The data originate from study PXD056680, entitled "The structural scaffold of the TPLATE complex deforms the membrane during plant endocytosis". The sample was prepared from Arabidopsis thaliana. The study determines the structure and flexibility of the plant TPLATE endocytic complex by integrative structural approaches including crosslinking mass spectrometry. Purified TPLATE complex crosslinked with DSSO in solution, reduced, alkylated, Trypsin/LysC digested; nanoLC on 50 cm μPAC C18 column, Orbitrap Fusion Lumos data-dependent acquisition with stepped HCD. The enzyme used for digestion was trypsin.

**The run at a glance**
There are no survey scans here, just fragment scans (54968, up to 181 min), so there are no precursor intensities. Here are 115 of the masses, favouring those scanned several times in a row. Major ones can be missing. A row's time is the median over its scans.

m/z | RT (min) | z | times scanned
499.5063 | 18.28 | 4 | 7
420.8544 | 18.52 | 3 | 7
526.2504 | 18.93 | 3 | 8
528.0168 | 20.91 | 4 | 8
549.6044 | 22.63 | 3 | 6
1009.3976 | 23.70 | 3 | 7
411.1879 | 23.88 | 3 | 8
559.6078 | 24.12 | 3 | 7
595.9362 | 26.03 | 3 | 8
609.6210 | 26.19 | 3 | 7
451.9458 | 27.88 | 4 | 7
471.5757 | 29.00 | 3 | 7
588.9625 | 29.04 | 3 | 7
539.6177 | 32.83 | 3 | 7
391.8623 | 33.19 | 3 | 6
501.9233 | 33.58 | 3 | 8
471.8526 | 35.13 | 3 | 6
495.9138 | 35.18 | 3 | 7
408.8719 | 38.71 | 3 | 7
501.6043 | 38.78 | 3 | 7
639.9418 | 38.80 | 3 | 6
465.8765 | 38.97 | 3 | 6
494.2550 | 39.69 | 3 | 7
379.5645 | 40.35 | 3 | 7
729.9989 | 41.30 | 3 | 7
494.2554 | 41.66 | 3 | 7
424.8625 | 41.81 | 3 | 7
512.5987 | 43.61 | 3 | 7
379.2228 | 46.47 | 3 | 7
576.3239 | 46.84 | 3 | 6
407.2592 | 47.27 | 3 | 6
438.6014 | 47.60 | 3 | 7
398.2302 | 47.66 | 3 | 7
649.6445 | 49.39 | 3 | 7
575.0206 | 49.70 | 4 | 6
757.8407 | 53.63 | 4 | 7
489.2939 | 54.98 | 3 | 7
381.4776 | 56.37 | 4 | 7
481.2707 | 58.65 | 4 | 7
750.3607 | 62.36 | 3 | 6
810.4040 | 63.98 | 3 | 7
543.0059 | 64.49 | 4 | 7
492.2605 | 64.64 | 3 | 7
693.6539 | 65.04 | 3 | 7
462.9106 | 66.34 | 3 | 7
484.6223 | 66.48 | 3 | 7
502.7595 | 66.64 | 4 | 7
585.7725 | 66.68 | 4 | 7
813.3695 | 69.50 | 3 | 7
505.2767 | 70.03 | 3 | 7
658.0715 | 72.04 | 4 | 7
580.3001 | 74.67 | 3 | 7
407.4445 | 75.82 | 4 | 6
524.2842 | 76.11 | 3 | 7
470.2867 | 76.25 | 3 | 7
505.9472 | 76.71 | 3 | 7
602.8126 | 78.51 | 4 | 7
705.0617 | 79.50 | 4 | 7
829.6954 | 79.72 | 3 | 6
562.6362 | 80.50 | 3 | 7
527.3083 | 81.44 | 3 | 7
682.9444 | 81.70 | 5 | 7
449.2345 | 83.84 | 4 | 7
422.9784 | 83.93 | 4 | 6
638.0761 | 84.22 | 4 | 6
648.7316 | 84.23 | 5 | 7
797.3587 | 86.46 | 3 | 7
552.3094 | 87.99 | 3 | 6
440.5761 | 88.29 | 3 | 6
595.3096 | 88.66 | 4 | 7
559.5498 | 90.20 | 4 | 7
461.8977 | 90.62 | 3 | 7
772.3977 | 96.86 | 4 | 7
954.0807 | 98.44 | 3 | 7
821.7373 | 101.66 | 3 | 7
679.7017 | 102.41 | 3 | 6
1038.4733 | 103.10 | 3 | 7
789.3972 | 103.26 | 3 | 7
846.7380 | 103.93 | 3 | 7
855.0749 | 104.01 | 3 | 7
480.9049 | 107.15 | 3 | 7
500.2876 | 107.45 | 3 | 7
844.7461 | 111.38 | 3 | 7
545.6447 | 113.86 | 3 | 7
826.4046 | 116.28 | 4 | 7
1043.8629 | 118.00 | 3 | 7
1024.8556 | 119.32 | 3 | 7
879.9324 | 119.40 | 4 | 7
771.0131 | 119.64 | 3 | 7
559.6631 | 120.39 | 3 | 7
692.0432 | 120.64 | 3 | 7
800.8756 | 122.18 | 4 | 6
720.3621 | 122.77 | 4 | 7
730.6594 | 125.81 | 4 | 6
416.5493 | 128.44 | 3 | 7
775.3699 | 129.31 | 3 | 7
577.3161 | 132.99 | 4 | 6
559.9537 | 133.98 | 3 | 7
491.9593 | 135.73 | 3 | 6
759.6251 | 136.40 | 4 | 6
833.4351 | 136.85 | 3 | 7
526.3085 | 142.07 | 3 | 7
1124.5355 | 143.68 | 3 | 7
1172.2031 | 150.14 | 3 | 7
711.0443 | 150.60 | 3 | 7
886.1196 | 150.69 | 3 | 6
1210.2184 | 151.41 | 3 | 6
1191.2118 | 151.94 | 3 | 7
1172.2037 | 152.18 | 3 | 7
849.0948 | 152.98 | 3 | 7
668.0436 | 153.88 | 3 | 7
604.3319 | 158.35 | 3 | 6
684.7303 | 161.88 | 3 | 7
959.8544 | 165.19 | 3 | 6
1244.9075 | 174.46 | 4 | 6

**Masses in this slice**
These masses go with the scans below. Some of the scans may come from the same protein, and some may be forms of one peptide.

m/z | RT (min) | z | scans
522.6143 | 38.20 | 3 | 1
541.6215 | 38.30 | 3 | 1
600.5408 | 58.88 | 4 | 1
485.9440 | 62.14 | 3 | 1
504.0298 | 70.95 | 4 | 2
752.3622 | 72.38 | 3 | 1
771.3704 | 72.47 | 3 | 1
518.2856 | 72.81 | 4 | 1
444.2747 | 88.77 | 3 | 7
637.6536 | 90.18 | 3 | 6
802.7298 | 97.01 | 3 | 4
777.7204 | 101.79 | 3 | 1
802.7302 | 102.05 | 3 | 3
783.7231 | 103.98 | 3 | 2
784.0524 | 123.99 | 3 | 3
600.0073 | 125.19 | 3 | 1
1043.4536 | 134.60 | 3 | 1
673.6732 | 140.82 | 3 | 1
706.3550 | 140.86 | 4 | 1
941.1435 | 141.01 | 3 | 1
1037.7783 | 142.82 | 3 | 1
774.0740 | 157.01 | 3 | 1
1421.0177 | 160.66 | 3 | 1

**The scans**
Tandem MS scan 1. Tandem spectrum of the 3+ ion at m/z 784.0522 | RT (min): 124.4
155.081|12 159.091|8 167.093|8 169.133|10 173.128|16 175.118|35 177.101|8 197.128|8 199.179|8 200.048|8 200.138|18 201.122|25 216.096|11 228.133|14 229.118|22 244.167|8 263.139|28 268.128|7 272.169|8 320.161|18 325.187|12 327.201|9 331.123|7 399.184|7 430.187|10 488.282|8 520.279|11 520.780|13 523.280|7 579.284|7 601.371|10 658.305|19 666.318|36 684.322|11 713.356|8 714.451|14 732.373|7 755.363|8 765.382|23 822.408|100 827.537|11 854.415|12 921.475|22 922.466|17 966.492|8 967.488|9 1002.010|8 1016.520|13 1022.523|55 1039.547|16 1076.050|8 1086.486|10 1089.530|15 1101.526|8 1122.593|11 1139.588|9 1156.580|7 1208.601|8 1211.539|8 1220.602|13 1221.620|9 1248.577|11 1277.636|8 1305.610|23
Suggested sequence: NLVSQ[Deamidated]DPVQC[Carbamidomethyl]SVTVGVSQFER
P(correct): 80%
Alternatives: N[Deamidated]LVSQDPVQC[Carbamidomethyl]SVTVGVSQFER (prob. 15%)
From: Protein TPLATE (TPLATE, F4J8D3)
What each peak is, taking the likeliest candidate:
y(1): 175.118
a(2): 200.138
b(2): 228.133
int(PVQ): 325.187
b(3): 327.201
y(4): 579.284
b(6): 658.305
y(5): 666.318
y(6): 765.382
y(7): 822.408
b(8): 854.415
y(8): 921.475
y(9): 1022.523
b(11)-H2O: 1211.539

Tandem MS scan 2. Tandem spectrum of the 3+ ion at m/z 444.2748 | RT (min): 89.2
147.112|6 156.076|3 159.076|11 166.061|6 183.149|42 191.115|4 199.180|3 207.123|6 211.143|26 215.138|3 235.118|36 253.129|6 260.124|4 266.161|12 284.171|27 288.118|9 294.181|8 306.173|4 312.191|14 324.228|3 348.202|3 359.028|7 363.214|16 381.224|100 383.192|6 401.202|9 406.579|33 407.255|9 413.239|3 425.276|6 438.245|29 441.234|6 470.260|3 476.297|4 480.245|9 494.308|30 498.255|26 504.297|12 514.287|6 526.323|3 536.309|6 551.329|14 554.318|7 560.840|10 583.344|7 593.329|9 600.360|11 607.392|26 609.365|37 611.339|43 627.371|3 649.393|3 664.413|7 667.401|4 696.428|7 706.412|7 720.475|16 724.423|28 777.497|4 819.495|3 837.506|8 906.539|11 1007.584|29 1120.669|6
Suggested sequence: IPLTE[Carbamidomethyl]LLLPHK
P(correct): 75%
Alternatives: other (prob. 25%)
From: Protein TPLATE (TPLATE, F4J8D3), if the peptide is right
What each peak is:
y(1): 147.112
a(2): 183.149
y(3)^2: 191.115
int(PH-CO): 207.123
b(2): 211.143
int(LT): 215.138
int(PH): 235.118
int(TE[Carbamidomethyl]-CO): 260.124
y(2)-H2O: 266.161
y(2): 284.171
int(TE[Carbamidomethyl]): 288.118
int(PLT-H2O): 294.181
int(PLT): 312.191
b(3): 324.228
int(LPH): 348.202
y(3)-H2O: 363.214
y(3): 381.224
int(LTE[Carbamidomethyl]-H2O): 383.192
int(LTE[Carbamidomethyl]): 401.202
y(10)^3: 406.579
int(E[Carbamidomethyl]LL): 413.239
b(4): 425.276
y(4)-H2O: 476.297
y(4): 494.308
int(PLTE[Carbamidomethyl]): 498.255
y(8)^2: 504.297
int(LTE[Carbamidomethyl]L): 514.287
int(E[Carbamidomethyl]LLL): 526.323
y(9)^2: 560.840
a(5): 583.344
b(5)-H2O: 593.329
y(10)-H2O^2: 600.360
y(5): 607.392
y(10)^2: 609.365
b(5): 611.339
a(6): 696.428
b(6)-H2O: 706.412
y(6): 720.475
b(6): 724.423
b(7)-H2O: 819.495
b(7): 837.506
y(7): 906.539
y(8): 1007.584
y(9): 1120.669

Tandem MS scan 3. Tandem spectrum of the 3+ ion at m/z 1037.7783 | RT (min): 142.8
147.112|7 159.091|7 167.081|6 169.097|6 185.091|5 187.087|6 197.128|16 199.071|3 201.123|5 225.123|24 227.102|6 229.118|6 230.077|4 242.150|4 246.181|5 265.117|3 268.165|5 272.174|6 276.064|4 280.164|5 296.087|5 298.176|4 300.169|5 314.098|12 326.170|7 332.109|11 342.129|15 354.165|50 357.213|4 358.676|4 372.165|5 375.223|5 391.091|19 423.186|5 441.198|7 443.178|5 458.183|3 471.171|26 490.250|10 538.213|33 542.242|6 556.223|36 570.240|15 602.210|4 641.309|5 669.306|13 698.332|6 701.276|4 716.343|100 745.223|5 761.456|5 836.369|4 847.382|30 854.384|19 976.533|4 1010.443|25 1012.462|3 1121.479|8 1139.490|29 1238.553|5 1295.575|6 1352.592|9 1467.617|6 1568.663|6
Suggested sequence: [Gln->pyro-Glu]-QIESDIQGWC[Carbamidomethyl]DDLTDGGVEYMPEDEVK
P(correct): 99%
From: Protein TPLATE (TPLATE, F4J8D3)
What each peak is:
y(1): 147.112
Imm-W: 159.091
a(2): 197.128
int(DI-CO): 201.123
b(2): 225.123
int(PE): 227.102
int(DI): 229.118
int(DGG): 230.077
int(IQ): 242.150
y(2): 246.181
int(C[Carbamidomethyl]D): 276.064
int(ESD-H2O): 314.098
a(3): 326.170
int(ESD): 332.109
int(PED): 342.129
b(3): 354.165
y(3)-H2O: 357.213
y(6)^2: 358.676
int(QGW): 372.165
y(3): 375.223
int(C[Carbamidomethyl]DD): 391.091
b(4)-H2O: 423.186
b(4): 441.198
int(PEDE): 471.171
y(4): 490.250
b(5)-H2O: 538.213
b(5): 556.223
int(PEDEV): 570.240
a(6): 641.309
b(6): 669.306
y(6)-H2O: 698.332
y(6): 716.343
b(8)-H2O: 836.369
y(7): 847.382
b(8): 854.384
y(8): 1010.443
y(9)-H2O: 1121.479
y(9): 1139.490
y(10): 1238.553
y(11): 1295.575
y(12): 1352.592
y(13): 1467.617
y(14): 1568.663

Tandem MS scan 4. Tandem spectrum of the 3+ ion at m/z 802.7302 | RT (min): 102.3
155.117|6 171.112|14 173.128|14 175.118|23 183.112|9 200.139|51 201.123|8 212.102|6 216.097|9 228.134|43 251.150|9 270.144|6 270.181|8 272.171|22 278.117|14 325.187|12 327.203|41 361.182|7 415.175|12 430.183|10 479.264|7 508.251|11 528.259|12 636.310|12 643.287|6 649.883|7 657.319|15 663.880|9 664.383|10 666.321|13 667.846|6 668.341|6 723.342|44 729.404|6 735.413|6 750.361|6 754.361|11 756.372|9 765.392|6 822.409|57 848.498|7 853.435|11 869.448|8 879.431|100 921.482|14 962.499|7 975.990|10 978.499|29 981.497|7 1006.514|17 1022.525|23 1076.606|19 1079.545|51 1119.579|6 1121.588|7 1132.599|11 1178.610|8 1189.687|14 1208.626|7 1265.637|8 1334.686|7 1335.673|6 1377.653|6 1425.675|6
Suggested sequence: NLVSQDPVQC[Carbamidomethyl]SVTVGVSQFE[Carbamidomethyl]R
P(correct): 90%
From: Protein TPLATE (TPLATE, F4J8D3)
What each peak is:
int(VT-CO): 173.128
y(1): 175.118
int(VT-H2O): 183.112
a(2): 200.139
int(VT): 201.123
int(SQ): 216.097
b(2): 228.134
int(PVQ): 325.187
b(3): 327.203
y(2): 361.182
y(3): 508.251
y(4): 636.310
b(6): 657.319
y(5): 723.342
y(6): 822.409
b(8): 853.435
y(7): 879.431
y(8): 978.499
b(9): 981.497
y(9): 1079.545
y(10): 1178.610
y(11): 1265.637
y(12): 1425.675

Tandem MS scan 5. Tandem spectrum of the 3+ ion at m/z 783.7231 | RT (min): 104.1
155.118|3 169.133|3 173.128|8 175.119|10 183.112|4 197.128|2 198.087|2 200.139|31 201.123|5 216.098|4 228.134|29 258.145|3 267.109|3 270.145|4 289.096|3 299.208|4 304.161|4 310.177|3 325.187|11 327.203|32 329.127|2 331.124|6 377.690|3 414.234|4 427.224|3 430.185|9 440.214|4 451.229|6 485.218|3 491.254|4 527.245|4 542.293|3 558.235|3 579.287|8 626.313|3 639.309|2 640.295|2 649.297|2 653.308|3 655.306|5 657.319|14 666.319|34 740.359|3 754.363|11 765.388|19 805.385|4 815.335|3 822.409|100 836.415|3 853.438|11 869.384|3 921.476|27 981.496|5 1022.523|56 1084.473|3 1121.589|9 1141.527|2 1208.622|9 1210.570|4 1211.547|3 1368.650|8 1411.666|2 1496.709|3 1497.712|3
Compared with scan 4, the neutral mass is about 57.02 Da lighter. Recurring here: scan 4's b(2), b(3), b(6), b(8), b(9) and y(1). Moved by the same mass: scan 4's y(2) to 304.161, y(3) to 451.229, y(4) to 579.287, y(5) to 666.319, y(6) to 765.388.
Suggested sequence: NLVSQDPVQC[Carbamidomethyl]SVTVGVSQFER
P(correct): 99%
From: Protein TPLATE (TPLATE, F4J8D3)
What each peak is:
int(PV-CO): 169.133
int(VT-CO): 173.128
y(1): 175.119
int(VT-H2O): 183.112
int(PV): 197.128
int(SQ-H2O): 198.087
a(2): 200.139
int(VT): 201.123
int(SQ): 216.098
b(2): 228.134
int(TVG): 258.145
int(QC[Carbamidomethyl]): 289.096
a(3): 299.208
y(2): 304.161
b(3)-NH3: 310.177
int(PVQ): 325.187
b(3): 327.203
int(SQD): 331.124
b(4): 414.234
int(QDPV): 440.214
y(3): 451.229
int(PVQC[Carbamidomethyl]): 485.218
b(5): 542.293
y(4): 579.287
b(6)-H2O: 639.309
b(6)-NH3: 640.295
y(5)-NH3: 649.297
b(6): 657.319
y(5): 666.319
y(6): 765.388
y(7)-NH3: 805.385
y(7): 822.409
b(8)-NH3: 836.415
b(8): 853.438
y(8): 921.476
b(9): 981.496
y(9): 1022.523
y(10): 1121.589
b(10): 1141.527
y(11): 1208.622
y(12): 1368.650
y(13): 1496.709
y(13) M+1: 1497.712

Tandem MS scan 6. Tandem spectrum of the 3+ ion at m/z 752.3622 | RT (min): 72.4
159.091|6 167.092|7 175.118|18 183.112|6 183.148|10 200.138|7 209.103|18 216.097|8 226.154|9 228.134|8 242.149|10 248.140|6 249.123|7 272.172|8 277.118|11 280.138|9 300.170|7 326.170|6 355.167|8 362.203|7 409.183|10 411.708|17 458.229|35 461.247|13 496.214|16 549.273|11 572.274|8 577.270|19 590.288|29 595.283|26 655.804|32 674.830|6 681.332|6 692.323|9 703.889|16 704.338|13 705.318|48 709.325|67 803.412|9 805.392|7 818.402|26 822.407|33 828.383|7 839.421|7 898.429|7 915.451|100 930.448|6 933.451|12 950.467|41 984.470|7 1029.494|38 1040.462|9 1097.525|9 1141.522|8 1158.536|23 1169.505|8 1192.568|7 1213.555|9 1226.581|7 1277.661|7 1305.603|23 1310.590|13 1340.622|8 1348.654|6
Suggested sequence: AHAESVNLQFENPLDENTAR
P(correct): 99%
From: aspartate-semialdehyde dehydrogenase (Q9LQU9)
What each peak is:
y(1): 175.118
int(NL-CO): 200.138
b(2): 209.103
int(NT): 216.097
int(NL): 228.134
int(LQ): 242.149
int(FE-CO): 249.123
int(FE): 277.118
b(3): 280.138
int(PLD): 326.170
b(7)^2: 355.167
b(4): 409.183
b(8)^2: 411.708
y(8)^2: 458.229
y(4): 461.247
b(5): 496.214
b(10)^2: 549.273
y(5)-H2O: 572.274
b(6)-H2O: 577.270
y(5): 590.288
b(6): 595.283
a(7): 681.332
y(6): 705.318
b(7): 709.325
y(7): 818.402
b(8): 822.407
y(8)-NH3: 898.429
y(8): 915.451
b(9): 950.467
y(9): 1029.494
b(10): 1097.525
y(10): 1158.536
b(11): 1226.581
y(11): 1305.603
b(12): 1340.622

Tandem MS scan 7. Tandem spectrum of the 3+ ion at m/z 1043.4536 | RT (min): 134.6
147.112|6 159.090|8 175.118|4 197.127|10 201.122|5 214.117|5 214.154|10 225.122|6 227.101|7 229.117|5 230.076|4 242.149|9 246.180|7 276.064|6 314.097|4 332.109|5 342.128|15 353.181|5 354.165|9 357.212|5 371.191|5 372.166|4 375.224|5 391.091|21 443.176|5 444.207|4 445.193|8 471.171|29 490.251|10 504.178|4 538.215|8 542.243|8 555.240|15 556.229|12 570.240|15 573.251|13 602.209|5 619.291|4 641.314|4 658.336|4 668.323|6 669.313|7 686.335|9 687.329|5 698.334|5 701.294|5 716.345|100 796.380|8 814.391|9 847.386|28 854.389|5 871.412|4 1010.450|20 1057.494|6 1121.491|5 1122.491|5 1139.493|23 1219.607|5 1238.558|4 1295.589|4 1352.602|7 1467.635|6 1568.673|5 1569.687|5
Relative to scan 3, the neutral mass is about 17.03 Da heavier. Recurring here: scan 3's y(7), y(8), y(9), y(10), y(11), y(12), y(13) and y(14). Shifted by that mass: scan 3's b(2) to 242.149, b(3) to 371.191, b(5) to 573.251, b(6) to 686.335, b(8) to 871.412.
Suggested sequence: QIESDIQGWC[Carbamidomethyl]DDLTDGGVEYMPEDEVK
P(correct): 99%
From: Protein TPLATE (TPLATE, F4J8D3)
What each peak is:
y(1): 147.112
Imm-W: 159.090
int(DI-CO): 201.122
int(GGV): 214.117
a(2): 214.154
b(2)-NH3: 225.122
int(PE): 227.101
int(DI): 229.117
int(DGG): 230.076
b(2): 242.149
y(2): 246.180
int(C[Carbamidomethyl]D): 276.064
int(ESD-H2O): 314.097
int(ESD): 332.109
int(PED): 342.128
b(3)-H2O: 353.181
b(3)-NH3: 354.165
y(3)-H2O: 357.212
b(3): 371.191
int(QGW): 372.166
y(3): 375.224
int(C[Carbamidomethyl]DD): 391.091
int(SDIQ): 444.207
int(IESD): 445.193
int(PEDE): 471.171
y(4): 490.251
int(C[Carbamidomethyl]DDL): 504.178
b(5)-H2O: 555.240
b(5)-NH3: 556.229
int(PEDEV): 570.240
b(5): 573.251
y(5): 619.291
a(6): 658.336
b(6)-H2O: 668.323
b(6)-NH3: 669.313
b(6): 686.335
y(6)-H2O: 698.334
y(6): 716.345
b(7)-H2O: 796.380
b(7): 814.391
y(7): 847.386
b(8)-NH3: 854.389
b(8): 871.412
y(8): 1010.450
b(9): 1057.494
y(9)-H2O: 1121.491
y(9)-H2O M+1: 1122.491
y(9): 1139.493
y(10): 1238.558
y(11): 1295.589
y(12): 1352.602
y(13): 1467.635
y(14): 1568.673
y(14) M+1: 1569.687

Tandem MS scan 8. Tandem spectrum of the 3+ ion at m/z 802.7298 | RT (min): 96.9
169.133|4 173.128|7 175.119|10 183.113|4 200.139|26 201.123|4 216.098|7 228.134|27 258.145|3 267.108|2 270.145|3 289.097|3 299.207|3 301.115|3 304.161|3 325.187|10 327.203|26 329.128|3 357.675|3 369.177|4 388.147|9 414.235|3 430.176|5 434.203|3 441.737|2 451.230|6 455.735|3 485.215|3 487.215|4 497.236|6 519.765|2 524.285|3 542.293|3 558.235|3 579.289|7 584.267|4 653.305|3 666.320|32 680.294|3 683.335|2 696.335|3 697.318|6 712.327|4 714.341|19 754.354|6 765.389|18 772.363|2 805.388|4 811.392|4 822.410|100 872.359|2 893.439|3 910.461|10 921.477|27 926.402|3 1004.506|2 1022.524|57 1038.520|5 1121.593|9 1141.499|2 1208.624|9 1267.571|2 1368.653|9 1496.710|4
The same precursor as scan 4, but 5 min earlier. A modification may sit on another residue here, which would move the fragments between the two sites. Shared peaks include that scan's b(2), b(3) and y(1).
Suggested sequence: NLVSQD[Carbamidomethyl]PVQC[Carbamidomethyl]SVTVGVSQFER
P(correct): 90%
From: Protein TPLATE (TPLATE, F4J8D3)
What each peak is:
int(VT-CO): 173.128
y(1): 175.119
int(VT-H2O): 183.113
a(2): 200.139
int(VT): 201.123
int(SQ): 216.098
b(2): 228.134
int(TVG): 258.145
int(QC[Carbamidomethyl]): 289.097
a(3): 299.207
int(QD[Carbamidomethyl]): 301.115
y(2): 304.161
int(PVQ): 325.187
b(3): 327.203
int(D[Carbamidomethyl]PV): 369.177
int(SQD[Carbamidomethyl]): 388.147
b(4): 414.235
y(3)-NH3: 434.203
y(3): 451.230
int(PVQC[Carbamidomethyl]): 485.215
int(VSQD[Carbamidomethyl]): 487.215
int(QD[Carbamidomethyl]PV): 497.236
b(5)-H2O: 524.285
b(5): 542.293
y(4): 579.289
y(5): 666.320
b(6)-H2O: 696.335
b(6)-NH3: 697.318
b(6): 714.341
y(6): 765.389
y(7)-NH3: 805.388
b(7): 811.392
y(7): 822.410
b(8)-NH3: 893.439
b(8): 910.461
y(8): 921.477
y(9): 1022.524
b(9): 1038.520
y(10): 1121.593
y(11): 1208.624
b(11)-H2O: 1267.571
y(12): 1368.653
y(13): 1496.710

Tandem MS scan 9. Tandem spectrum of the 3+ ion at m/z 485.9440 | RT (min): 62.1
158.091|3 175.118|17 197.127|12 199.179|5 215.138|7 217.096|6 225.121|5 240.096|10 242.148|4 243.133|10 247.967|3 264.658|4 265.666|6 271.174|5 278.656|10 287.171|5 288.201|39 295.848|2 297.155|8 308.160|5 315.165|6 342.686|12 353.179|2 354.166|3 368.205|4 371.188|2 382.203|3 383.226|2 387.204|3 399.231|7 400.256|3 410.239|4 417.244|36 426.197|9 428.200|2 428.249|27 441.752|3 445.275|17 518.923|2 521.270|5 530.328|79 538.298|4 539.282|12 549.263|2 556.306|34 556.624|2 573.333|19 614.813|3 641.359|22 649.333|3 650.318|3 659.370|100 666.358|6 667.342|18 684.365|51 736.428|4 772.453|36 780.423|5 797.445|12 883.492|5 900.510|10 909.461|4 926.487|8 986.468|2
Suggested sequence: KGELQQLEIELR
P(correct): 99%
From: DUF7725 domain-containing protein (Q9FJC2)
What each peak is:
y(1)-NH3: 158.091
y(1): 175.118
int(EL-CO): 215.138
int(EL-H2O): 225.121
int(LQ): 242.148
int(EL): 243.133
y(4)^2: 265.666
y(2)-NH3: 271.174
b(5)^2: 278.656
a(3): 287.171
y(2): 288.201
b(3)-H2O: 297.155
b(3): 315.165
b(6)^2: 342.686
int(ELQ-H2O): 353.179
int(ELQ): 371.188
b(7)^2: 399.231
a(4): 400.256
b(4)-H2O: 410.239
y(3): 417.244
b(4): 428.249
y(7)-H2O^2: 441.752
y(4): 530.328
b(5)-H2O: 538.298
b(5)-NH3: 539.282
b(5): 556.306
b(11)^2: 641.359
y(5): 659.370
b(6)-H2O: 666.358
b(6)-NH3: 667.342
b(6): 684.365
y(6): 772.453
b(7)-NH3: 780.423
b(7): 797.445
y(7)-NH3: 883.492
y(7): 900.510
b(8)-NH3: 909.461
b(8): 926.487

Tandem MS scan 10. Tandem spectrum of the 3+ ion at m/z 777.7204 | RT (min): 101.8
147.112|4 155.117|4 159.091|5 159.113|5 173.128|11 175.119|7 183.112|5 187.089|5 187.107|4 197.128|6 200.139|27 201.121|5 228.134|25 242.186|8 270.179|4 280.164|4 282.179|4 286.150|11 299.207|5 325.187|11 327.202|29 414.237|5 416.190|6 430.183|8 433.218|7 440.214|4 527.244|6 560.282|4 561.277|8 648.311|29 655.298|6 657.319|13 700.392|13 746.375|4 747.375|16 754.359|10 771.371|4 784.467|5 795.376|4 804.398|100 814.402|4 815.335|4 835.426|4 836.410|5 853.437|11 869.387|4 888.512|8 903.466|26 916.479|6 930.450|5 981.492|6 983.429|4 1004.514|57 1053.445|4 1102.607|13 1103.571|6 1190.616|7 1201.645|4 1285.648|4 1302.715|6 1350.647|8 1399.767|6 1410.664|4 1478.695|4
Relative to scan 5, the neutral mass is about 18.01 Da lighter. Shared peaks include scan 5's b(2), b(3), b(4), b(6), b(8), b(9) and y(1). Shifted by that mass: scan 5's y(2) to 286.150, y(3) to 433.218, y(4) to 561.277, y(5) to 648.311, y(6) to 747.375.
Suggested sequence: NLVSQDPVQC[Carbamidomethyl]SVTVGVSQFE[Dehydrated]R
P(correct): 90%
From: Protein TPLATE (TPLATE, F4J8D3)
What each peak is:
int(VS-CO): 159.113
int(VT-CO): 173.128
y(1): 175.119
int(VT-H2O): 183.112
int(VS): 187.107
int(PV): 197.128
a(2): 200.139
int(VT): 201.121
b(2): 228.134
y(2): 286.150
a(3): 299.207
int(PVQ): 325.187
b(3): 327.202
b(4): 414.237
y(3)-NH3: 416.190
y(3): 433.218
int(QDPV): 440.214
y(4): 561.277
y(5): 648.311
b(6): 657.319
y(6): 747.375
y(7): 804.398
b(8)-H2O: 835.426
b(8)-NH3: 836.410
b(8): 853.437
y(8): 903.466
b(9): 981.492
y(9): 1004.514
y(10): 1103.571
y(11): 1190.616
y(12): 1350.647
b(13)-H2O: 1410.664
y(13): 1478.695

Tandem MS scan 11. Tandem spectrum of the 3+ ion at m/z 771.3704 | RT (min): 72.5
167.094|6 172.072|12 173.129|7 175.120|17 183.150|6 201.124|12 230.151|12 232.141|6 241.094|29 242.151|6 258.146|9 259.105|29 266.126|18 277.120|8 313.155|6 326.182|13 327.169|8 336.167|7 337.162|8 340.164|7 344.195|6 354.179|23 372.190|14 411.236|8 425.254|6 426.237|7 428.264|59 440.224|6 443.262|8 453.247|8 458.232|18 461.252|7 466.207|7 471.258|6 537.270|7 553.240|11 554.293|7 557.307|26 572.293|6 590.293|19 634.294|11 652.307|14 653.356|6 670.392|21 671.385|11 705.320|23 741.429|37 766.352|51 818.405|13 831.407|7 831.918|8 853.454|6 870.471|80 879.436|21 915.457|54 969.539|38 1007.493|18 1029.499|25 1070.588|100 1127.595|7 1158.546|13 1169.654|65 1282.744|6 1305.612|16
Suggested sequence: [Carbamidomethyl]-AHAESVNLQFENPLDENTAR
P(correct): 40%
Alternatives: AH[Carbamidomethyl]AESVNLQFENPLDENTAR (prob. 35%); other (prob. 25%)
From: aspartate-semialdehyde dehydrogenase (Q9LQU9), if the peptide is right
What each peak is, taking the likeliest candidate:
y(1): 175.120
b(2): 266.126
b(5)^2: 277.120
b(3): 337.162
b(8)^2: 440.224
y(8)^2: 458.232
y(4): 461.252
b(4): 466.207
b(5): 553.240
y(5): 590.293
b(6)-H2O: 634.294
b(6): 652.307
y(6): 705.320
b(7): 766.352
y(7): 818.405
b(8): 879.436
y(8): 915.457
b(9): 1007.493
y(9): 1029.499
y(10): 1158.546
y(11): 1305.612

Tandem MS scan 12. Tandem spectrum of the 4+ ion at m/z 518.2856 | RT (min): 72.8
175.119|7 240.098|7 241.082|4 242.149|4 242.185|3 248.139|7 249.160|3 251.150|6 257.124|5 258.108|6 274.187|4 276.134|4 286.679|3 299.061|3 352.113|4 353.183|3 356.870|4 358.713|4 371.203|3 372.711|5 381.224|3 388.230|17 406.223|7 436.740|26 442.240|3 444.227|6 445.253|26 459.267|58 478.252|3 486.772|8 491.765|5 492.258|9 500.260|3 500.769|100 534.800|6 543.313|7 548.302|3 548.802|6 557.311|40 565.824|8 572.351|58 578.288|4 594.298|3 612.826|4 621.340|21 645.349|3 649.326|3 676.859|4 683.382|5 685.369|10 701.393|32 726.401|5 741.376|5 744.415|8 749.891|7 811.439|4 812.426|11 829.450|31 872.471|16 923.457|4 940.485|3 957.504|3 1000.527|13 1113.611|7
Suggested sequence: LHVH[Carbamidomethyl]TVQQLQQELANVR
P(correct): 65%
Alternatives: LH[Carbamidomethyl]VHTVQQLQQELANVR (prob. 5%); other (prob. 30%)
From: DUF7725 domain-containing protein (Q9FJC2), if the peptide is right
What each peak is, taking the likeliest candidate:
y(1): 175.119
int(QE-H2O): 240.098
int(QL): 242.149
b(2): 251.150
int(QQ): 257.124
int(QE): 258.108
y(2): 274.187
y(5)^2: 286.679
y(3)-NH3: 371.203
b(6)^2: 372.711
y(3): 388.230
y(7)-H2O^2: 406.223
b(7)^2: 436.740
y(4)-NH3: 442.240
y(4): 459.267
b(8)-H2O^2: 491.765
b(8)-NH3^2: 492.258
b(12)^3: 500.260
b(8)^2: 500.769
b(9)-H2O^2: 548.302
b(9)-NH3^2: 548.802
b(9)^2: 557.311
y(5): 572.351
b(10)-NH3^2: 612.826
b(10)^2: 621.340
b(5): 645.349
b(11)-NH3^2: 676.859
y(6)-H2O: 683.382
b(11)^2: 685.369
y(6): 701.393
b(6)-H2O: 726.401
b(12)-NH3^2: 741.376
b(6): 744.415
b(12)^2: 749.891
y(7)-H2O: 811.439
y(7)-NH3: 812.426
y(7): 829.450
b(7): 872.471
y(8)-NH3: 940.485
y(8): 957.504
b(8): 1000.527
b(9): 1113.611

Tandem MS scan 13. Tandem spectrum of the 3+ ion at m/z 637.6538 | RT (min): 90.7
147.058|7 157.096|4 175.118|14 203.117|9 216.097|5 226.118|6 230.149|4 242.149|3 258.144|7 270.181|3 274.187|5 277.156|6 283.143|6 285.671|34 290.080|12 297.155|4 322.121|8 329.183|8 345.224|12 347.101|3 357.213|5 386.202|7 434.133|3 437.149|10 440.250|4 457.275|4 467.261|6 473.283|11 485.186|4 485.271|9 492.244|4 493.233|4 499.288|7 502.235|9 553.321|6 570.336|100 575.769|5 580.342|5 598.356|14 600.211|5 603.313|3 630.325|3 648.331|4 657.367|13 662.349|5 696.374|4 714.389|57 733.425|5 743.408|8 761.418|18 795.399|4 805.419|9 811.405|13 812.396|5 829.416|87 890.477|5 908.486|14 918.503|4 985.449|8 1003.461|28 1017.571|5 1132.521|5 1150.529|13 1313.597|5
Suggested sequence: not identified

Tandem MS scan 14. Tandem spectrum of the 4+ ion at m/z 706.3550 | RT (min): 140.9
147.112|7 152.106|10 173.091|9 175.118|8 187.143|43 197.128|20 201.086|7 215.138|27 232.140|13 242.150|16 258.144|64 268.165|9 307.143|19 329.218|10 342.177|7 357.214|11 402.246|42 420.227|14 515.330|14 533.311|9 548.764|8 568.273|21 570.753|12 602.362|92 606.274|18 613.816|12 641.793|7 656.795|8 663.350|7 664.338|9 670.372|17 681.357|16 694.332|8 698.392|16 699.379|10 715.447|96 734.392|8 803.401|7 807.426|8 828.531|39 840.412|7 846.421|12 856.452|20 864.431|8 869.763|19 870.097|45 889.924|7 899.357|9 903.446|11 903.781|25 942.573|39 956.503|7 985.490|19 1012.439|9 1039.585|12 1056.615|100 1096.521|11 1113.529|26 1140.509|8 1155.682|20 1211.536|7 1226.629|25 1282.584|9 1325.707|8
Suggested sequence: LTAEETEHMALQAAVLQEWHILC[Carbamidomethyl]K selected as M+1
P(correct): 75%
Alternatives: LTAEETEHMALQ[Deamidated]AAVLQEWHILC[Carbamidomethyl]K (prob. 15%)
From: Protein TPLATE (TPLATE, F4J8D3)
What each peak is, taking the likeliest candidate:
y(1): 147.112
a(2): 187.143
b(2)-H2O: 197.128
b(2): 215.138
int(AAV): 242.150
b(3)-H2O: 268.165
y(2): 307.143
y(3): 420.227
y(4): 533.311
y(8)-NH3^2: 548.764
y(9)^2: 613.816
y(10)^2: 663.350
y(5): 670.372
y(12)^2: 734.392
b(16)-NH3^2: 846.421
y(6): 856.452
y(22)^3: 869.763
y(22)^3 M+1: 870.097
y(23)^3: 903.446
y(23)^3 M+1: 903.781
y(7): 985.490
y(8)-NH3: 1096.521
y(8): 1113.529
y(9): 1226.629
y(10): 1325.707

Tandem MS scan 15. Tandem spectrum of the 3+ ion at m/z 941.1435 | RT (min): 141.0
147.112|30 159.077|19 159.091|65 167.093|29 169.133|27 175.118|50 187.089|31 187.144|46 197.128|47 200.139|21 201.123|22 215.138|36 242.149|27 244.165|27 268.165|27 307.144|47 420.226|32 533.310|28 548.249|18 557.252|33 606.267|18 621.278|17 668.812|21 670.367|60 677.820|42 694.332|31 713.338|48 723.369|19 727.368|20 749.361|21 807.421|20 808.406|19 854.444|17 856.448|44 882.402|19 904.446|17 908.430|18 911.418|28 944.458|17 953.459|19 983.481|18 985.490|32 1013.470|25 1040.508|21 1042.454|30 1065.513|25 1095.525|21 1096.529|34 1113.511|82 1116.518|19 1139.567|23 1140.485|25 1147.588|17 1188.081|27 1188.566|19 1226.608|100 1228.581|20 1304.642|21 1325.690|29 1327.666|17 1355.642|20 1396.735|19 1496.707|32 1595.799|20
Suggested sequence: LTAEETEHMALQAAVLQEWHILC[Carbamidomethyl]K
P(correct): 99%
From: Protein TPLATE (TPLATE, F4J8D3)
What each peak is:
y(1): 147.112
Imm-W: 159.091
a(2): 187.144
b(2)-H2O: 197.128
b(2): 215.138
int(LQ): 242.149
b(3)-H2O: 268.165
y(2): 307.144
y(3): 420.226
y(4): 533.310
b(10)-H2O^2: 548.249
b(10)^2: 557.252
b(12)-H2O^2: 668.812
y(5): 670.367
b(12)^2: 677.820
b(13)^2: 713.338
y(6): 856.448
b(8): 911.418
b(18)^2: 983.481
y(7): 985.490
b(9): 1042.454
y(8)-H2O: 1095.525
y(8)-NH3: 1096.529
y(19)^2: 1139.567
y(10): 1325.690
y(11): 1396.735
b(14): 1496.707

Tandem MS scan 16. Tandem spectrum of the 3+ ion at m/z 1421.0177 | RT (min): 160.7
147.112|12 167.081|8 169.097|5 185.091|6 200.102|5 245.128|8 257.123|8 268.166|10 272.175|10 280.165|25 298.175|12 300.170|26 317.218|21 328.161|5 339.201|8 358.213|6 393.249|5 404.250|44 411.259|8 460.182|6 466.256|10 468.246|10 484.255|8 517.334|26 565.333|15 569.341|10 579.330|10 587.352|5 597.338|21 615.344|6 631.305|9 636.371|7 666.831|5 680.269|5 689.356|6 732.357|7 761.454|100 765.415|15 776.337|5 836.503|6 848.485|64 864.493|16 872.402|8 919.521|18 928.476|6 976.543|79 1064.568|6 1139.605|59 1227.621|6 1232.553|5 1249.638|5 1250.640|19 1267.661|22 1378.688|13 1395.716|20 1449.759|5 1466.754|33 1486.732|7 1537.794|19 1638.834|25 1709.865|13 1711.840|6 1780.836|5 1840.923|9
Suggested sequence: LWPSLPAVAEYTGTYMYEGSGFMATAAQQYGASPFLSGLK
P(correct): 99%
From: Protein TPLATE (TPLATE, F4J8D3)
What each peak is:
y(1): 147.112
int(PS-H2O): 167.081
int(PA): 169.097
int(PS): 185.091
int(AQ): 200.102
int(PF): 245.128
int(QQ): 257.123
int(PAV): 268.166
a(2): 272.175
int(PSL-H2O): 280.165
int(PSL): 298.175
b(2): 300.170
y(3): 317.218
int(AQQ): 328.161
int(PAVA): 339.201
int(PFL): 358.213
y(4): 404.250
int(PAVAE): 468.246
b(4): 484.255
y(5): 517.334
int(PSLPAV): 565.333
a(5): 569.341
b(5)-H2O: 579.330
b(5): 597.338
int(PFLSGL): 615.344
int(PAVAEY): 631.305
y(13)-H2O^2: 689.356
y(7): 761.454
b(7): 765.415
a(8): 836.503
y(8): 848.485
b(8): 864.493
y(9): 919.521
y(10): 976.543
b(10): 1064.568
y(11): 1139.605
b(11): 1227.621
y(12)-H2O: 1249.638
y(12)-NH3: 1250.640
y(12): 1267.661
y(13)-NH3: 1378.688
y(13): 1395.716
y(14): 1466.754
b(14): 1486.732
y(15): 1537.794
y(16): 1638.834
y(17): 1709.865
b(16): 1780.836
y(18): 1840.923

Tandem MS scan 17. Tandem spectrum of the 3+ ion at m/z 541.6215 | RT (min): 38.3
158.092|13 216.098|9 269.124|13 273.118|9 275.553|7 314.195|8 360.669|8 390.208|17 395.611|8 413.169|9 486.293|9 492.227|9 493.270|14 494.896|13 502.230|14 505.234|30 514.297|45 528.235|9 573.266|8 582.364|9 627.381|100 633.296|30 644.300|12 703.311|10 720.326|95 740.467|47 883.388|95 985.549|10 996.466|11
Suggested sequence: [Carbamidomethyl]-KGSAILIYSQDQSR
P(correct): 55%
Alternatives: K[Carbamidomethyl]GSAILIYSQDQSR (prob. 10%); other (prob. 35%)
From: DEAD-box ATP-dependent RNA helicase 53, mitochondrial (RH53, Q9LUW5), if the peptide is right
What each peak is, taking the likeliest candidate:
y(1)-NH3: 158.092
int(SQ): 216.098
b(6)^2: 314.195
y(6)^2: 360.669
y(3): 390.208
y(4): 505.234
b(5): 514.297
b(6): 627.381
y(5): 633.296
y(6): 720.326
b(7): 740.467
y(7): 883.388
y(8): 996.466

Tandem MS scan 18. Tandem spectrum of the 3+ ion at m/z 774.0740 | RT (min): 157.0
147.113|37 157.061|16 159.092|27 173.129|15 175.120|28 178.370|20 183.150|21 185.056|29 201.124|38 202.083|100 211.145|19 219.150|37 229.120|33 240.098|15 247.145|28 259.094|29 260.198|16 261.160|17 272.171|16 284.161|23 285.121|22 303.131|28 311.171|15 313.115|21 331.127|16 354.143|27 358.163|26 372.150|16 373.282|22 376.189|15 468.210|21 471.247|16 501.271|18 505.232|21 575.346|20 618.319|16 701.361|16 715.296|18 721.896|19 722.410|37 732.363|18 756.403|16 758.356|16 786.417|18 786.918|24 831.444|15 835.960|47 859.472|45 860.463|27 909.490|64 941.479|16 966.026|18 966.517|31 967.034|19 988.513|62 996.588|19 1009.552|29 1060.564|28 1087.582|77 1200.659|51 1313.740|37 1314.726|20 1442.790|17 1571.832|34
Suggested sequence: SNTSLFVEELLVEHFSDLIK
P(correct): 99%
From: Vacuolar protein sorting-associated protein 52 A (VPS52, Q94KD3)
What each peak is:
y(1): 147.113
int(SL-CO): 173.129
b(2)-NH3: 185.056
int(SL): 201.124
b(2): 202.083
int(FV-CO): 219.150
int(VE): 229.120
int(FV): 247.145
int(EE): 259.094
y(2): 260.198
int(LF): 261.160
b(3)-H2O: 285.121
b(3): 303.131
int(VEE): 358.163
b(4)-H2O: 372.150
y(3): 373.282
int(FVE): 376.189
int(VEEL): 471.247
int(FVEE): 505.232
y(5): 575.346
y(12)^2: 721.896
y(6): 722.410
b(7)-NH3: 732.363
y(13)^2: 786.417
y(13)^2 M+1: 786.918
y(14)^2: 835.960
y(7): 859.472
y(15)^2: 909.490
y(16)^2: 966.026
y(8): 988.513
y(17)^2: 1009.552
y(9): 1087.582
y(10): 1200.659
y(11): 1313.740
y(12): 1442.790
y(13): 1571.832

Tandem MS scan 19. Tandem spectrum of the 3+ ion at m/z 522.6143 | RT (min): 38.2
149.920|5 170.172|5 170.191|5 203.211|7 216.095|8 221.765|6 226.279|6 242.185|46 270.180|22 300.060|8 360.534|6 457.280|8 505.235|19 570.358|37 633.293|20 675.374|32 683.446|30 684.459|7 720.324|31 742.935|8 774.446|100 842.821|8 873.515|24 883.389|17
Suggested sequence: KGSAILIYSQDQSR
P(correct): 90%
From: DEAD-box ATP-dependent RNA helicase 53, mitochondrial (RH53, Q9LUW5)
What each peak is:
int(GSA): 216.095
b(5): 457.280
y(4): 505.235
b(6): 570.358
y(5): 633.293
b(7): 683.446
y(6): 720.324
y(7): 883.389

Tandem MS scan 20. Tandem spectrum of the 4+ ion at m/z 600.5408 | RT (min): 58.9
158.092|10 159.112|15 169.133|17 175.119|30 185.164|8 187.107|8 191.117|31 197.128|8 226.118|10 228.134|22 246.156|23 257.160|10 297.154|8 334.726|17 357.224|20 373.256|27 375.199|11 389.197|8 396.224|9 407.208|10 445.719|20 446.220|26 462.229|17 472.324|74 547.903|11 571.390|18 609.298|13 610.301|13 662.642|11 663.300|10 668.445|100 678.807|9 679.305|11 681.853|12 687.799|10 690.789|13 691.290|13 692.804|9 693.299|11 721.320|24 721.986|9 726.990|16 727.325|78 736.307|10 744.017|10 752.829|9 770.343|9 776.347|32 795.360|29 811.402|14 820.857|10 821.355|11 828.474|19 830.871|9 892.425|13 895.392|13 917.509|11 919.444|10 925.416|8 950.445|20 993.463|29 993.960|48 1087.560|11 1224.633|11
Suggested sequence: [Carbamidomethyl]-LGSVSDYC[Carbamidomethyl]VHHC[Carbamidomethyl]VC[Carbamidomethyl]PVVVVR
P(correct): 75%
Alternatives: other (prob. 25%)
From: Universal stress protein PHOS32 (PHOS32, Q8VYN9) (or a close relative), if the peptide is right
What each peak is:
y(1)-NH3: 158.092
y(1): 175.119
b(2): 228.134
y(2)-NH3: 257.160
b(3)-H2O: 297.154
y(6)^2: 334.726
y(3): 373.256
b(4)-H2O: 396.224
y(4): 472.324
y(5): 571.390
y(16)^3: 662.642
y(6): 668.445
y(7): 828.474
y(14)^2: 892.425
y(16)^2: 993.463
y(16)^2 M+1: 993.960
y(10): 1224.633

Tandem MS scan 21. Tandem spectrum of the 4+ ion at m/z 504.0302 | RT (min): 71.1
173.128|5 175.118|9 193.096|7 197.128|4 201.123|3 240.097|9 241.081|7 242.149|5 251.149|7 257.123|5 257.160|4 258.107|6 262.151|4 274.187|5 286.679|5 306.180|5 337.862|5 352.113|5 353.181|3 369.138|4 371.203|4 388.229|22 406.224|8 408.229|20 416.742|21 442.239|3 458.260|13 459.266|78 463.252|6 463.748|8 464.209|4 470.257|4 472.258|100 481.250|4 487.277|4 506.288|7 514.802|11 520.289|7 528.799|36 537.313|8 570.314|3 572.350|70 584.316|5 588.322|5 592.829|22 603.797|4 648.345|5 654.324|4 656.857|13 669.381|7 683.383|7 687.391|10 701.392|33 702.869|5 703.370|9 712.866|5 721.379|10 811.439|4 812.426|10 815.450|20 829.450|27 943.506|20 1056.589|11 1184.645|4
Suggested sequence: LHVHTVQQLQQELANVR
P(correct): 99%
From: DUF7725 domain-containing protein (Q9FJC2)
What each peak is:
int(TV-CO): 173.128
y(1): 175.118
int(TV): 201.123
int(QE-H2O): 240.097
int(QL): 242.149
b(2): 251.149
int(QQ): 257.123
y(2)-NH3: 257.160
int(QE): 258.107
y(2): 274.187
y(5)^2: 286.679
y(3)-NH3: 371.203
y(3): 388.229
y(7)-H2O^2: 406.224
b(7)^2: 408.229
y(4)-NH3: 442.239
y(4): 459.266
b(8)-H2O^2: 463.252
b(8)-NH3^2: 463.748
y(8)-H2O^2: 470.257
b(8)^2: 472.258
b(12)^3: 481.250
b(4): 487.277
b(9)-NH3^2: 520.289
b(9)^2: 528.799
b(5)-H2O: 570.314
y(5): 572.350
b(10)-NH3^2: 584.316
b(5): 588.322
b(10)^2: 592.829
b(11)-NH3^2: 648.345
b(11)^2: 656.857
b(6)-H2O: 669.381
y(6)-H2O: 683.383
b(6): 687.391
y(6): 701.392
b(12)-NH3^2: 712.866
b(12)^2: 721.379
y(7)-H2O: 811.439
y(7)-NH3: 812.426
b(7): 815.450
y(7): 829.450
b(8): 943.506
b(9): 1056.589
b(10): 1184.645

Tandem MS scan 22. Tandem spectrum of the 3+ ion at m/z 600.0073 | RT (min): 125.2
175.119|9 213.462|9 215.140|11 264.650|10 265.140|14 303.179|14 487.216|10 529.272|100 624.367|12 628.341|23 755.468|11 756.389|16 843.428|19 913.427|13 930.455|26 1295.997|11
Suggested sequence: ITGVIASLLSSQVPEQR
P(correct): 99%
From: ADP-ribosylation factor GTPase-activating protein AGD3 (AGD3, Q5W7F2)
What each peak is:
y(1): 175.119
b(2): 215.140
y(4)^2: 265.140
y(2): 303.179
y(4): 529.272
b(7)-H2O: 624.367
y(5): 628.341
b(8): 755.468
y(6): 756.389
y(7): 843.428
y(8)-NH3: 913.427
y(8): 930.455

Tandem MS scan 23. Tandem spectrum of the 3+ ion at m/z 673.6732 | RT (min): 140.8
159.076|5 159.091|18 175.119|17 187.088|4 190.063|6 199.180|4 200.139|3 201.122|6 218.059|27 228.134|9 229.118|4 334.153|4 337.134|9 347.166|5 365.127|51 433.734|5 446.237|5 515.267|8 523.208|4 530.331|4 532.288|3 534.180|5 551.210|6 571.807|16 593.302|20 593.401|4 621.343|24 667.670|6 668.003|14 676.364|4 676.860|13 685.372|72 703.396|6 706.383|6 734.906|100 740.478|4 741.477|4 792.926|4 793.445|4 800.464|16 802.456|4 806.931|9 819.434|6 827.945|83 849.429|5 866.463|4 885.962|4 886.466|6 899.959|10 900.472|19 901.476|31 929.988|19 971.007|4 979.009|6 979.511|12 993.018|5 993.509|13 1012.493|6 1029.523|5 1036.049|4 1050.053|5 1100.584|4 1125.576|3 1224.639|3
Suggested sequence: C[Carbamidomethyl]GFWVQVLYYPFRGAR
P(correct): 99%
From: Protein TPLATE (TPLATE, F4J8D3)
What each peak is:
Imm-W: 159.091
y(1): 175.119
a(2): 190.063
int(VQ-CO): 200.139
b(2): 218.059
int(VQ): 228.134
int(FW): 334.153
a(3): 337.134
b(3): 365.127
y(7)^2: 433.734
y(8)^2: 515.267
a(4): 523.208
b(4): 551.210
y(9)^2: 571.807
y(10)^2: 621.343
precursor-H2O^3: 667.670
precursor-NH3^3: 668.003
y(11)-NH3^2: 676.860
y(11)^2: 685.372
y(6): 703.396
y(12)^2: 734.906
y(13)-NH3^2: 819.434
y(13)^2: 827.945
y(7)-NH3: 849.429
y(7): 866.463
y(14)^2: 901.476
y(15)^2: 929.988
y(8)-NH3: 1012.493
y(8): 1029.523
y(9)-NH3: 1125.576

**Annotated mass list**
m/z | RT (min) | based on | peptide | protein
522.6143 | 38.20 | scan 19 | KGSAILIYSQDQSR | RH53
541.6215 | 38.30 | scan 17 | [Carbamidomethyl]-KGSAILIYSQDQSR (uncertain) | RH53, if the peptide is right
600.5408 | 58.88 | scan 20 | [Carbamidomethyl]-LGSVSDYC[Carbamidomethyl]VHHC[Carbamidomethyl]VC[Carbamidomethyl]PVVVVR (uncertain) | PHOS32 (or a close relative), if the peptide is right
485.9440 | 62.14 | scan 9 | KGELQQLEIELR | DUF7725 domain-containing protein (Q9FJC2)
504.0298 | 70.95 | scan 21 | LHVHTVQQLQQELANVR | DUF7725 domain-containing protein (Q9FJC2)
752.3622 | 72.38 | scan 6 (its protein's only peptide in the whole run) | AHAESVNLQFENPLDENTAR | aspartate-semialdehyde dehydrogenase (Q9LQU9) (rests on one peptide)
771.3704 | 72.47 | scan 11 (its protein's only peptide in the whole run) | [Carbamidomethyl]-AHAESVNLQFENPLDENTAR (only a guess) | aspartate-semialdehyde dehydrogenase (Q9LQU9), if the peptide is right (rests on one peptide)
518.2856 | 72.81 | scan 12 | LHVH[Carbamidomethyl]TVQQLQQELANVR (uncertain) | DUF7725 domain-containing protein (Q9FJC2), if the peptide is right
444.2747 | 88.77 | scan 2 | IPLTE[Carbamidomethyl]LLLPHK (uncertain) | TPLATE, if the peptide is right
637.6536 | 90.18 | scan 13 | not assigned | -
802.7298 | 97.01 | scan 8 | NLVSQD[Carbamidomethyl]PVQC[Carbamidomethyl]SVTVGVSQFER | TPLATE
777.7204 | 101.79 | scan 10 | NLVSQDPVQC[Carbamidomethyl]SVTVGVSQFE[Dehydrated]R | TPLATE
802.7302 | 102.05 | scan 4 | NLVSQDPVQC[Carbamidomethyl]SVTVGVSQFE[Carbamidomethyl]R | TPLATE
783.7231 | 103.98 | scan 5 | NLVSQDPVQC[Carbamidomethyl]SVTVGVSQFER | TPLATE
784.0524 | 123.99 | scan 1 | NLVSQ[Deamidated]DPVQC[Carbamidomethyl]SVTVGVSQFER (site uncertain) | TPLATE
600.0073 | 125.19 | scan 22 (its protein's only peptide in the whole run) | ITGVIASLLSSQVPEQR | AGD3 (rests on one peptide)
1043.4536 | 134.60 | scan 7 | QIESDIQGWC[Carbamidomethyl]DDLTDGGVEYMPEDEVK | TPLATE
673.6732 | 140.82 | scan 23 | C[Carbamidomethyl]GFWVQVLYYPFRGAR | TPLATE
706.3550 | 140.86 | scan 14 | LTAEETEHMALQAAVLQEWHILC[Carbamidomethyl]K selected as M+1 (uncertain) | TPLATE
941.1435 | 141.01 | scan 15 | LTAEETEHMALQAAVLQEWHILC[Carbamidomethyl]K | TPLATE
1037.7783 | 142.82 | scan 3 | [Gln->pyro-Glu]-QIESDIQGWC[Carbamidomethyl]DDLTDGGVEYMPEDEVK | TPLATE
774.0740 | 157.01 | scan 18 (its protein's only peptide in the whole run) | SNTSLFVEELLVEHFSDLIK | VPS52 (rests on one peptide)
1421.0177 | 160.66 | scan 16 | LWPSLPAVAEYTGTYMYEGSGFMATAAQQYGASPFLSGLK | TPLATE

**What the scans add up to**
- Scans 1, 3, 4, 5, 7, 8, 10, 14, 15, 16 and 23: 5 peptides of Protein TPLATE (TPLATE, F4J8D3). These scans cover residues 836-872, 929-968, 1042-1068 and 1145-1168 of its 1176 residues. Scan 2 may belong here too.
- Scans 9 and 21: 2 peptides of DUF7725 domain-containing protein (Q9FJC2). These scans cover residues 122-133 and 320-336 of its 720 residues. Scan 12 may belong here too.